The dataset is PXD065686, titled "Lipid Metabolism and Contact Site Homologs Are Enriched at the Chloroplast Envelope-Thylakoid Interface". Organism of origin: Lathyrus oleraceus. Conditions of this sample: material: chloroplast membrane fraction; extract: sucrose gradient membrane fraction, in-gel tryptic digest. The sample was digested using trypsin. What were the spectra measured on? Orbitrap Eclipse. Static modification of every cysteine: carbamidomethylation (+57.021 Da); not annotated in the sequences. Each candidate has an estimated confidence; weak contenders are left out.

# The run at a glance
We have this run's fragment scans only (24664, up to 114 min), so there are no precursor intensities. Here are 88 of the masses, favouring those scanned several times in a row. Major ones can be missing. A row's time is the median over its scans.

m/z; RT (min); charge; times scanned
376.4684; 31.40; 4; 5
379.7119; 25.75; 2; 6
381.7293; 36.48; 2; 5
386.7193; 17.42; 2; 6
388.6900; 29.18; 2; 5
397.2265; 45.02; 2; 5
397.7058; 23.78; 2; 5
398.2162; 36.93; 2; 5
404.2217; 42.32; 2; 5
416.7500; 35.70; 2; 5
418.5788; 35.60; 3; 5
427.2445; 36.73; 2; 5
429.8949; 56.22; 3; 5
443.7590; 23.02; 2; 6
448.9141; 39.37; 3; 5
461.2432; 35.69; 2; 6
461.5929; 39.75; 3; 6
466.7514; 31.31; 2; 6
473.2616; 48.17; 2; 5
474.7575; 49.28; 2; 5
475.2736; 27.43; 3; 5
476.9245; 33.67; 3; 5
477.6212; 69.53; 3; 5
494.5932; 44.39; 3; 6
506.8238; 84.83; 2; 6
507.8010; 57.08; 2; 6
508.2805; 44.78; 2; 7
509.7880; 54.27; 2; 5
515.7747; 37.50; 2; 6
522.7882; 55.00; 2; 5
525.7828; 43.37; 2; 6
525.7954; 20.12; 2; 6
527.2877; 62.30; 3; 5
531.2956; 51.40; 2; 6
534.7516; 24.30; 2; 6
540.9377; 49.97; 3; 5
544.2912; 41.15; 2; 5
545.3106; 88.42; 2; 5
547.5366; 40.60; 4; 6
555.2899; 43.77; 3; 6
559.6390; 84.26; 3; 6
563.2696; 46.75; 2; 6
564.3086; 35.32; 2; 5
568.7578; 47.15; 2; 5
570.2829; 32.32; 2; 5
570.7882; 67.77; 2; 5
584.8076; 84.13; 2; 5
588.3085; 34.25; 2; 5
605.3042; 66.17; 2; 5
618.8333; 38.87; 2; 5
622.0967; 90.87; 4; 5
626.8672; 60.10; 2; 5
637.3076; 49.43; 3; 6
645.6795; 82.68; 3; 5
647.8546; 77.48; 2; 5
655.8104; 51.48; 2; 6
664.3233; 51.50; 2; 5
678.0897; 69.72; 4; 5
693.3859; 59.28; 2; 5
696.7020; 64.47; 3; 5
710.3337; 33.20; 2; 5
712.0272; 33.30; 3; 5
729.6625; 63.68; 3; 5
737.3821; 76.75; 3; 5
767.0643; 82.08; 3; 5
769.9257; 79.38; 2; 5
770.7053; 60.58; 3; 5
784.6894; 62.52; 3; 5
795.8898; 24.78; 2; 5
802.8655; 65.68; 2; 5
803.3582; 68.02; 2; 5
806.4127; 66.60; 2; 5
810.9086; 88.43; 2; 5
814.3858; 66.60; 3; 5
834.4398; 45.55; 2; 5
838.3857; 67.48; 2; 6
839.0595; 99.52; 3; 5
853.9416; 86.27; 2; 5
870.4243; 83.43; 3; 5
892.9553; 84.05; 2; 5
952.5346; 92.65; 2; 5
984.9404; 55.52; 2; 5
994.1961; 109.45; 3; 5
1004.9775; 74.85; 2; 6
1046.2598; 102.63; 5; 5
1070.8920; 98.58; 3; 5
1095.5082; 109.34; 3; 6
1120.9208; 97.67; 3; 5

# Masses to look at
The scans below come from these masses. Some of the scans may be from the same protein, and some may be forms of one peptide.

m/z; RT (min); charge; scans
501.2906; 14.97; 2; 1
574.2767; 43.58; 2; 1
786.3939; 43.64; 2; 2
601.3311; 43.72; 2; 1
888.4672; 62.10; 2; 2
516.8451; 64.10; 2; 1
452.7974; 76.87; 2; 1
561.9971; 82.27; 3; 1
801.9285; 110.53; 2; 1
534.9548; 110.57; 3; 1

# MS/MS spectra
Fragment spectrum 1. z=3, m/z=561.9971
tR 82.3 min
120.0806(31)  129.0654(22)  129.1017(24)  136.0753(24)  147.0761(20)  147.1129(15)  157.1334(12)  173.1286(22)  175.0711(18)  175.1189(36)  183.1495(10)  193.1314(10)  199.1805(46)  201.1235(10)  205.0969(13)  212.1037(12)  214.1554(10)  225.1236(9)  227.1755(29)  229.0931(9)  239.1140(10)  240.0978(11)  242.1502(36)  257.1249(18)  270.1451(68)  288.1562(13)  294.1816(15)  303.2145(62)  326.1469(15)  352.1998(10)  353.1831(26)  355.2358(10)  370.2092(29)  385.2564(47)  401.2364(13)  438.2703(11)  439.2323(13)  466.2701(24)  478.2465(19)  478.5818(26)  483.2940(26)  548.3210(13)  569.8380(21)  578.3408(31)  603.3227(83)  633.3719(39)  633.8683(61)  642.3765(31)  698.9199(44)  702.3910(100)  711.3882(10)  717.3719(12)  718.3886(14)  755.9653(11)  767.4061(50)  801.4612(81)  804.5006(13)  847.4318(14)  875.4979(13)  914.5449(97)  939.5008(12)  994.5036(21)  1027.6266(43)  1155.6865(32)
ID: SSIIQQILVVGQDKR
Reliability: secure, 99%
Fragment matches:
175.12 → y1+
303.21 → y2+
603.32 → y5+
702.39 → y6+
801.46 → y7+
914.54 → y8+
1027.63 → y9+
1155.69 → y10+
642.38 → y11++
698.92 → y12++
175.07 → b2+
288.16 → b3+
401.24 → b4+
569.84 → y10-NH3++
633.37 → y11-H2O++
633.87 → y11-NH3++
270.15 → b3-H2O+
147.08 → a2+
173.13 → int. SI-CO
199.18 → int. II-CO
201.12 → int. SI
214.16 → int. IQ-CO
227.18 → int. II
242.15 → int. IQ
257.12 → int. QQ
355.24 → int. IIQ
370.21 → int. IQQ
483.29 → int. IIQQ

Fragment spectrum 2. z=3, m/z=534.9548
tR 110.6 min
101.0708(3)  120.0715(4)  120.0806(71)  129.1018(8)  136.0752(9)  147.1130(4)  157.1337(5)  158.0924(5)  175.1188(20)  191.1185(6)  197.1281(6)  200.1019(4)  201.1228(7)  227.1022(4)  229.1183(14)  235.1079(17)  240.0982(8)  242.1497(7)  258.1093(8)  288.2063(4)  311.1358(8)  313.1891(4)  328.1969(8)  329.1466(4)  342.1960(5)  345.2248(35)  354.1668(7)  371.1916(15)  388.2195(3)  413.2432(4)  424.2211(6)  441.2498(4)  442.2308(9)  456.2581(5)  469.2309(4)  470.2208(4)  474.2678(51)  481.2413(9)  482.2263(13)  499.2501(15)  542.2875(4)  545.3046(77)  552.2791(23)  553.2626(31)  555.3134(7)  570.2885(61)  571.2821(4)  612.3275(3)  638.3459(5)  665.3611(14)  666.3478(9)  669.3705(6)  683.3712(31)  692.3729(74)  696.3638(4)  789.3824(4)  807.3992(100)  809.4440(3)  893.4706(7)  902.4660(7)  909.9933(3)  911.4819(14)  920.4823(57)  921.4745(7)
ID: QLEQAILDFAEGLR
Reliability: secure, 99%
Fragment matches:
175.12 → y1+
288.21 → y2+
345.22 → y3+
474.27 → y4+
545.30 → y5+
692.37 → y6+
807.40 → y7+
920.48 → y8+
242.15 → b2+
371.19 → b3+
499.25 → b4+
570.29 → b5+
683.37 → b6+
911.48 → b8+
158.09 → y1-NH3+
328.20 → y3-NH3+
456.26 → y4-H2O+
789.38 → y7-H2O+
902.47 → y8-H2O+
354.17 → b3-NH3+
481.24 → b4-H2O+
482.23 → b4-NH3+
552.28 → b5-H2O+
553.26 → b5-NH3+
665.36 → b6-H2O+
666.35 → b6-NH3+
893.47 → b8-H2O+
101.07 → a1+
200.10 → int. QA
201.12 → int. LD-CO
229.12 → int. LD
240.10 → int. EQ-H2O
258.11 → int. EQ
311.14 → int. EQA-H2O
313.19 → int. QAI
329.15 → int. EQA
442.23 → int. LEQA
120.08 → imm F

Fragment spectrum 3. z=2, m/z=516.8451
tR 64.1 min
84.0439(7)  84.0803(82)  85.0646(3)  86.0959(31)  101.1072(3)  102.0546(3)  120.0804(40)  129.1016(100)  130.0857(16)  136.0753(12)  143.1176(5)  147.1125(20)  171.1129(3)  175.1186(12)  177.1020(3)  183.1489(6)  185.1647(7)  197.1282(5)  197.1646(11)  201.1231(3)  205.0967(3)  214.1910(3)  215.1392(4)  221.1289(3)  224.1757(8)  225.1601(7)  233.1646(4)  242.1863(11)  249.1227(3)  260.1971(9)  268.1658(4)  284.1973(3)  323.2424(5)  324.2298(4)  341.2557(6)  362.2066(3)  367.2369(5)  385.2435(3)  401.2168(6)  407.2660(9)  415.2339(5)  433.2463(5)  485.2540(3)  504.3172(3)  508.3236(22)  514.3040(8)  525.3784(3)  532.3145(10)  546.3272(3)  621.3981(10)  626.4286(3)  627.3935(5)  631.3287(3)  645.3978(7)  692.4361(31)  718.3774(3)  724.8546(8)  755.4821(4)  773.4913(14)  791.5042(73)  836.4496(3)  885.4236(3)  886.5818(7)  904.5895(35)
ID: KLVALTFIK
Reliability: secure, 99%
Fragment matches:
147.11 → y1+
260.20 → y2+
407.27 → y3+
621.40 → y5+
692.44 → y6+
791.50 → y7+
904.59 → y8+
242.19 → b2+
341.26 → b3+
525.38 → b5+
626.43 → b6+
773.49 → b7+
886.58 → b8+
129.10 → y1-H2O+
130.09 → y1-NH3+
224.18 → b2-H2O+
225.16 → b2-NH3+
323.24 → b3-H2O+
324.23 → b3-NH3+
755.48 → b7-H2O+
101.11 → a1+
214.19 → a2+
143.12 → int. VA-CO
171.11 → int. VA
197.13 → int. LT-H2O
215.14 → int. LT
221.13 → int. TF-CO
249.12 → int. TF
284.20 → int. LVA
362.21 → int. LTF
385.24 → int. VALT
433.25 → int. ALTF
84.08 → imm K-NH3
86.10 → imm L/I
120.08 → imm F

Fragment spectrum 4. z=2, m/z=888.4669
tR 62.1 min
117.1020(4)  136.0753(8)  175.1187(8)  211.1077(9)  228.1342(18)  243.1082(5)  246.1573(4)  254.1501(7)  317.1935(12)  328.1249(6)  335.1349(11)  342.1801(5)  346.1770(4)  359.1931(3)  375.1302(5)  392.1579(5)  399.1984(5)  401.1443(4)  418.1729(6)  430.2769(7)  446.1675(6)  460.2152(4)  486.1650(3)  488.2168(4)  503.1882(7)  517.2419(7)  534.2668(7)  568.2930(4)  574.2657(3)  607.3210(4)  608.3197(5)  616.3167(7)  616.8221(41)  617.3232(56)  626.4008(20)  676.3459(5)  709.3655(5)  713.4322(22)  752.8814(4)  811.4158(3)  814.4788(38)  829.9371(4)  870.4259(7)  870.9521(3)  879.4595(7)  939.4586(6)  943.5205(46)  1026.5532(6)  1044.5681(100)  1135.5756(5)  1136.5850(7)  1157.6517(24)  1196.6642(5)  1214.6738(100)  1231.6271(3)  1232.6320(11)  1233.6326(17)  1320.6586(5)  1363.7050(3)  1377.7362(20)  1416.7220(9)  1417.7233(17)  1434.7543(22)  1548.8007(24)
ID: VQNGYGLTETSPVIAAR
Reliability: secure, 99%
Fragment matches:
175.12 → y1+
246.16 → y2+
317.19 → y3+
430.28 → y4+
626.40 → y6+
713.43 → y7+
814.48 → y8+
943.52 → y9+
1044.57 → y10+
1157.65 → y11+
1214.67 → y12+
1377.74 → y13+
1434.75 → y14+
1548.80 → y15+
228.13 → b2+
342.18 → b3+
399.20 → b4+
1026.55 → y10-H2O+
1196.66 → y12-H2O+
1417.72 → y14-NH3+
709.37 → y14-NH3++
211.11 → b2-NH3+
879.46 → parent-H2O++
243.11 → int. QN
335.13 → int. NGY
392.16 → int. NGYG
136.08 → imm Y

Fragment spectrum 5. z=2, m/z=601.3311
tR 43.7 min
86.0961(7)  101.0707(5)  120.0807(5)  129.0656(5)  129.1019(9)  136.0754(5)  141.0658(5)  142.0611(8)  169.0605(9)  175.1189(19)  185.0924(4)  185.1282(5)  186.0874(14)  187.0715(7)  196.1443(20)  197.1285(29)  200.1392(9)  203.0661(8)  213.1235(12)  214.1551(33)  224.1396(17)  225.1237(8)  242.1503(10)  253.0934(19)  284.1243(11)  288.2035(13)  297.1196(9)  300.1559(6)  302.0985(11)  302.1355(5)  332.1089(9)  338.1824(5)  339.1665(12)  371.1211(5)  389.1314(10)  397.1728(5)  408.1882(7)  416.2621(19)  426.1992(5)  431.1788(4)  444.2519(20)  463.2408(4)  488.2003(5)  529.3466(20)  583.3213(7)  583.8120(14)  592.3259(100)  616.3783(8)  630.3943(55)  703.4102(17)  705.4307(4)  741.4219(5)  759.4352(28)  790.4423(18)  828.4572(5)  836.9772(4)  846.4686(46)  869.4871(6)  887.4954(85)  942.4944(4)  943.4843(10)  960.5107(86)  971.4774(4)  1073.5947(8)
ID: QLNSETLQIR
Reliability: secure, 99%
Fragment matches:
175.12 → y1+
288.20 → y2+
416.26 → y3+
529.35 → y4+
630.39 → y5+
759.44 → y6+
846.47 → y7+
960.51 → y8+
1073.59 → y9+
242.15 → b2+
741.42 → y6-H2O+
828.46 → y7-H2O+
942.49 → y8-H2O+
943.48 → y8-NH3+
224.14 → b2-H2O+
225.12 → b2-NH3+
338.18 → b3-H2O+
339.17 → b3-NH3+
426.20 → b4-NH3+
101.07 → a1+
214.16 → a2+
592.33 → parent-H2O++
86.10 → imm L/I

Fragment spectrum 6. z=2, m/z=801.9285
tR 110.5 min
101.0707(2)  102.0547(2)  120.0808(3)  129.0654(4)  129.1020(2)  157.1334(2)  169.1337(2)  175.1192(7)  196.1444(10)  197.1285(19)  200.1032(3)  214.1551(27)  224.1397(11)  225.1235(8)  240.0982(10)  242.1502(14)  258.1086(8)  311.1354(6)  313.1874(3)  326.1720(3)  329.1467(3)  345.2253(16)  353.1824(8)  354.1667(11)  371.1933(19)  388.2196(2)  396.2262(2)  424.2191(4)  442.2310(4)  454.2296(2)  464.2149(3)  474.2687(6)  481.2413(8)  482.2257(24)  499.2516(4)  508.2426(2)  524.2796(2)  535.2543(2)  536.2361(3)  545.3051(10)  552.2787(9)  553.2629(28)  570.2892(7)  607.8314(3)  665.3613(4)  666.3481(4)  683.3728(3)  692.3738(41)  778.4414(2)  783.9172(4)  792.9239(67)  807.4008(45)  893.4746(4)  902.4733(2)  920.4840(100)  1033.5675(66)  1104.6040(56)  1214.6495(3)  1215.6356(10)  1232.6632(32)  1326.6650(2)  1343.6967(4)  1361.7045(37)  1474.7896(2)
The same neutral mass as scan 2, in a different charge state and at about the same time. The peaks in common include scan 2's b6+, y1+, y3+, y4+, y5+, y6+, y7+ and y8+.
ID: QLEQAILDFAEGLR
Reliability: secure, 99%
Fragment matches:
175.12 → y1+
345.23 → y3+
474.27 → y4+
545.31 → y5+
692.37 → y6+
807.40 → y7+
920.48 → y8+
1033.57 → y9+
1104.60 → y10+
1232.66 → y11+
1361.70 → y12+
1474.79 → y13+
242.15 → b2+
371.19 → b3+
499.25 → b4+
570.29 → b5+
683.37 → b6+
902.47 → y8-H2O+
1214.65 → y11-H2O+
1215.64 → y11-NH3+
607.83 → y11-H2O++
1343.70 → y12-H2O+
224.14 → b2-H2O+
225.12 → b2-NH3+
353.18 → b3-H2O+
354.17 → b3-NH3+
481.24 → b4-H2O+
482.23 → b4-NH3+
552.28 → b5-H2O+
553.26 → b5-NH3+
665.36 → b6-H2O+
666.35 → b6-NH3+
778.44 → b7-H2O+
893.47 → b8-H2O+
101.07 → a1+
214.16 → a2+
792.92 → parent-H2O++
200.10 → int. QA
240.10 → int. EQ-H2O
258.11 → int. EQ
311.14 → int. EQA-H2O
313.19 → int. QAI
329.15 → int. EQA
442.23 → int. LEQA
102.05 → imm E
120.08 → imm F

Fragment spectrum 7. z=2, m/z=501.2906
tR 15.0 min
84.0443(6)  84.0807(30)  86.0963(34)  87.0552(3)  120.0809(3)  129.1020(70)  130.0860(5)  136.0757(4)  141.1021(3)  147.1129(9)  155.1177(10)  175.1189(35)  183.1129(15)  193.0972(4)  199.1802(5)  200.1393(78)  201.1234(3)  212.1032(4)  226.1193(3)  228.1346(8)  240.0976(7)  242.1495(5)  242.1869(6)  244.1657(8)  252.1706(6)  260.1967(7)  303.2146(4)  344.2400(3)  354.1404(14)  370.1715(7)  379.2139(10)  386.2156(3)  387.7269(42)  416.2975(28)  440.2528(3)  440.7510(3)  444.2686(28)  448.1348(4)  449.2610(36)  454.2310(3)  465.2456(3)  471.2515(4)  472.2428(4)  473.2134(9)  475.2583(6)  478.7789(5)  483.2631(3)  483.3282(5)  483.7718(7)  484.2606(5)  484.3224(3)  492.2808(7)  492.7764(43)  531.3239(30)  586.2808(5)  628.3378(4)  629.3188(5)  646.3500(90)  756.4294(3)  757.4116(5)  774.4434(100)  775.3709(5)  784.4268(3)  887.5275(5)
ID: NLKDDLKR
Reliability: secure, 99%
Fragment matches:
175.12 → y1+
303.21 → y2+
416.30 → y3+
531.32 → y4+
646.35 → y5+
774.44 → y6+
387.73 → y6++
887.53 → y7+
444.27 → y7++
228.13 → b2+
471.25 → b4+
586.28 → b5+
628.34 → y5-H2O+
629.32 → y5-NH3+
756.43 → y6-H2O+
757.41 → y6-NH3+
379.21 → y6-NH3++
454.23 → b4-NH3+
87.06 → a1+
200.14 → a2+
492.28 → parent-H2O++
492.78 → parent-NH3++
242.19 → int. LK
472.24 → int. LKDD
84.08 → imm K-NH3
86.10 → imm L/I

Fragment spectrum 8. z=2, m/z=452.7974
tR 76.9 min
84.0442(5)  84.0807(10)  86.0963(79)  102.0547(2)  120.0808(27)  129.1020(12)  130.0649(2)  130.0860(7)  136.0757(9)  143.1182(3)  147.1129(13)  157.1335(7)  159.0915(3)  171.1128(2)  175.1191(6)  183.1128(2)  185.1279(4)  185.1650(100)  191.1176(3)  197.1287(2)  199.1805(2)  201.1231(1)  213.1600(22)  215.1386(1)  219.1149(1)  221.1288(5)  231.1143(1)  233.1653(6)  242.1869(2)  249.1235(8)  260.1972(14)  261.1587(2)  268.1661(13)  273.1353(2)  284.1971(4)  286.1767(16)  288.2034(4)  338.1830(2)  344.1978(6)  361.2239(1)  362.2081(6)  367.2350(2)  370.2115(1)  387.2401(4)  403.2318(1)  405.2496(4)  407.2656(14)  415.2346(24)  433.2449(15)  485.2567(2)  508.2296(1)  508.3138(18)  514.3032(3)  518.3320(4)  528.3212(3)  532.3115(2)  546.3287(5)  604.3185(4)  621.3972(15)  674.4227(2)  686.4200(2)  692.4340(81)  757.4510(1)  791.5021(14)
Compared with scan 3, this peptide measures about 128.10 Da lighter. Recurring here: scan 3's y1+, y2+, y3+, y5+, y6+ and y7+. Moved by the same mass: scan 3's b3+ to 213.16 (b2+ here).
ID: LVALTFIK
Reliability: secure, 99%
Fragment matches:
147.11 → y1+
260.20 → y2+
407.27 → y3+
508.31 → y4+
621.40 → y5+
692.43 → y6+
791.50 → y7+
213.16 → b2+
284.20 → b3+
129.10 → y1-H2O+
130.09 → y1-NH3+
242.19 → y2-H2O+
674.42 → y6-H2O+
185.17 → a2+
143.12 → int. VA-CO
157.13 → int. AL-CO
171.11 → int. VA
185.13 → int. AL
197.13 → int. LT-H2O
215.14 → int. LT
221.13 → int. TF-CO
231.11 → int. TF-H2O
233.17 → int. FI-CO
249.12 → int. TF
261.16 → int. FI
268.17 → int. ALT-H2O
286.18 → int. ALT
344.20 → int. LTF-H2O
362.21 → int. LTF
433.24 → int. ALTF
84.08 → imm K-NH3
86.10 → imm L/I
120.08 → imm F

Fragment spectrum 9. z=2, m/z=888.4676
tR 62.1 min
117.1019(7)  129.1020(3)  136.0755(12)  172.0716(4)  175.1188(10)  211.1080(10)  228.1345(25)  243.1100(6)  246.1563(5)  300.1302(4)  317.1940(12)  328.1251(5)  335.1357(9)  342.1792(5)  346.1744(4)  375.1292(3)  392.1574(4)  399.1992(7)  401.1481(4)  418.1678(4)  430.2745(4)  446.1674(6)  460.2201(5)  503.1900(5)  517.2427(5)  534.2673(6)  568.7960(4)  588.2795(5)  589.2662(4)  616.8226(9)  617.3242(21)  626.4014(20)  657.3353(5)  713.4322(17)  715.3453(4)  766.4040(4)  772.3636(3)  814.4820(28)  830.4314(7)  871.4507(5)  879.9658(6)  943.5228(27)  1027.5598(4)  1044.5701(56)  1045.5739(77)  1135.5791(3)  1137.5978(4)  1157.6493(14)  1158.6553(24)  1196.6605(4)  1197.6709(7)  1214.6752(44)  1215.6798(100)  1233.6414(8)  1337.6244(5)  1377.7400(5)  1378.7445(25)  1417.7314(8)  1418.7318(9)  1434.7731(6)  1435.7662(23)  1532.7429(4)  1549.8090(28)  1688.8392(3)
The same precursor as scan 4 and at about the same time. Recurring here: scan 4's y7+, y8+, y9+, y10+, y11+, y12+, y13+ and y14+.
ID: VQNGYGLTETSPVIAAR
Reliability: secure, 99%
Fragment matches:
175.12 → y1+
246.16 → y2+
317.19 → y3+
430.27 → y4+
626.40 → y6+
713.43 → y7+
814.48 → y8+
943.52 → y9+
1044.57 → y10+
1157.65 → y11+
1214.68 → y12+
1377.74 → y13+
1434.77 → y14+
228.13 → b2+
342.18 → b3+
399.20 → b4+
1196.66 → y12-H2O+
1417.73 → y14-NH3+
211.11 → b2-NH3+
715.35 → b7-NH3+
172.07 → int. NG
243.11 → int. QN
300.13 → int. QNG
335.14 → int. NGY
392.16 → int. NGYG
136.08 → imm Y
1418.73 → y14-NH3+ iso1

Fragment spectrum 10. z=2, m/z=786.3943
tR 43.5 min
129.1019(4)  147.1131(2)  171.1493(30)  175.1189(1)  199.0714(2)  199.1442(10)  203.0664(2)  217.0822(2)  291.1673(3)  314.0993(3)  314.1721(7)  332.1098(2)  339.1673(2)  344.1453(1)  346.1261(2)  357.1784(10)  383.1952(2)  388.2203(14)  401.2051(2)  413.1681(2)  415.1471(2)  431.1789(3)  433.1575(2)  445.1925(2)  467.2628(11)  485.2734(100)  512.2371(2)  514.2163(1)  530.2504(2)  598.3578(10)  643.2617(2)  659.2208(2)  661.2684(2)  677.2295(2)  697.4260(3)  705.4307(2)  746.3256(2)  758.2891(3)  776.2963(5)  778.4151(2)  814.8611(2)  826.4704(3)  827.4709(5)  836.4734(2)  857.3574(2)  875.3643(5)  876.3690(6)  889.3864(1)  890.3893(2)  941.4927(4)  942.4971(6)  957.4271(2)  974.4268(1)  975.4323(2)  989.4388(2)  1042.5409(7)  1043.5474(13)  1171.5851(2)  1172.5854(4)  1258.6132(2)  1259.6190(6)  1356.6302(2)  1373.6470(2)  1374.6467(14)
ID: VVDSETDEVLPPGSK
Reliability: secure, 99%
Fragment matches:
147.11 → y1+
291.17 → y3+
388.22 → y4+
485.27 → y5+
598.36 → y6+
697.43 → y7+
826.47 → y8+
941.49 → y9+
1042.54 → y10+
1171.59 → y11+
1258.61 → y12+
1373.65 → y13+
199.14 → b2+
314.17 → b3+
401.21 → b4+
530.25 → b5+
746.33 → b7+
875.36 → b8+
974.43 → b9+
129.10 → y1-H2O+
467.26 → y5-H2O+
1356.63 → y13-NH3+
383.20 → b4-H2O+
512.24 → b5-H2O+
857.36 → b8-H2O+
171.15 → a2+
199.07 → int. SE-H2O
203.07 → int. DS
217.08 → int. SE
314.10 → int. DSE-H2O
332.11 → int. DSE
339.17 → int. PPGS
344.15 → int. DEV
346.13 → int. ETD
431.18 → int. VDSE
433.16 → int. DSET
445.19 → int. TDEV
876.37 → b8+ iso1

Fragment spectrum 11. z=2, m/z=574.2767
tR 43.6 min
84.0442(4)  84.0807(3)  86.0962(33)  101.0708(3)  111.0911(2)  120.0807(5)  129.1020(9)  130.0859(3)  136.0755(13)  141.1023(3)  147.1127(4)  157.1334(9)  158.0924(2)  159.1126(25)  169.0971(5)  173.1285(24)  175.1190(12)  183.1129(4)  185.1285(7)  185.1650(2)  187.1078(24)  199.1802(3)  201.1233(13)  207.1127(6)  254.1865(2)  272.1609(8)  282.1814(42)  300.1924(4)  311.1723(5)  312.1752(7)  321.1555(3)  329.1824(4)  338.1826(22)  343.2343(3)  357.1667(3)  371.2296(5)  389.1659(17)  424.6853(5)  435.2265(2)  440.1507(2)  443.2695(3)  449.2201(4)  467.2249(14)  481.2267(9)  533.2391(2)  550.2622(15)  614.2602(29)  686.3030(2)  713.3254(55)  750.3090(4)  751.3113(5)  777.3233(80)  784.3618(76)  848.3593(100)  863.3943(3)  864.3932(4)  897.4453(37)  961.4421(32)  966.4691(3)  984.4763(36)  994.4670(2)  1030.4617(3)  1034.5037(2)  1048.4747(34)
ID: VSLAYM[+15.9949]EYR
Reliability: secure, 99%
Fragment matches:
175.12 → y1+
338.18 → y2+
467.22 → y3+
614.26 → y4+
777.32 → y5+
389.17 → y5++
848.36 → y6+
424.69 → y6++
961.44 → y7+
481.23 → y7++
1048.47 → y8+
187.11 → b2+
300.19 → b3+
371.23 → b4+
158.09 → y1-NH3+
321.16 → y2-NH3+
550.26 → y4-CH4SO+
713.33 → y5-CH4SO+
357.17 → y5-CH4SO++
784.36 → y6-CH4SO+
897.45 → y7-CH4SO+
984.48 → y8-CH4SO+
1030.46 → y8-H2O+
169.10 → b2-H2O+
282.18 → b3-H2O+
159.11 → a2+
343.23 → a4+
157.13 → int. LA-CO
173.13 → int. SL-CO
183.11 → int. SL-H2O
185.13 → int. LA
201.12 → int. SL
272.16 → int. SLA
435.23 → int. SLAY
440.15 → int. YM[+15.9949]E
84.04 → imm E-H2O
86.10 → imm L/I
136.08 → imm Y

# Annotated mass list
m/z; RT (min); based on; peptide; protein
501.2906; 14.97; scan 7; NLKDDLKR; Acyl-activating enzyme 16 (A0A9D4ZWQ7)
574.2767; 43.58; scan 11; VSLAYM[+15.9949]EYR; Acyl-activating enzyme 16 (A0A9D4ZWQ7)
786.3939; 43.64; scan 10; VVDSETDEVLPPGSK; Acyl-activating enzyme 16 (A0A9D4ZWQ7)
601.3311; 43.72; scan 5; QLNSETLQIR; Acyl-activating enzyme 16 (A0A9D4ZWQ7)
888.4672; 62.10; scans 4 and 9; VQNGYGLTETSPVIAAR; Acyl-activating enzyme 16 (A0A9D4ZWQ7)
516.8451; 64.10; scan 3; KLVALTFIK; Acyl-activating enzyme 16 (A0A9D4ZWQ7)
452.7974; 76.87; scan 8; LVALTFIK; Acyl-activating enzyme 16 (A0A9D4ZWQ7)
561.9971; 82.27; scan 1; SSIIQQILVVGQDKR; Acyl-activating enzyme 16 (A0A9D4ZWQ7)
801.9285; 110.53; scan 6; QLEQAILDFAEGLR; Acyl-activating enzyme 16 (A0A9D4ZWQ7)
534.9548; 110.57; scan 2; QLEQAILDFAEGLR; Acyl-activating enzyme 16 (A0A9D4ZWQ7)

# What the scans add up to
- Scans 1, 2, 3, 4, 5, 6, 7, 8, 9, 10 and 11: 9 peptides of Acyl-activating enzyme 16 (KIW84_071919, A0A9D4ZWQ7). These scans cover residues 28-37, 99-112, 327-334, 366-383, 464-480, 501-515 and 600-614 of its 709 residues.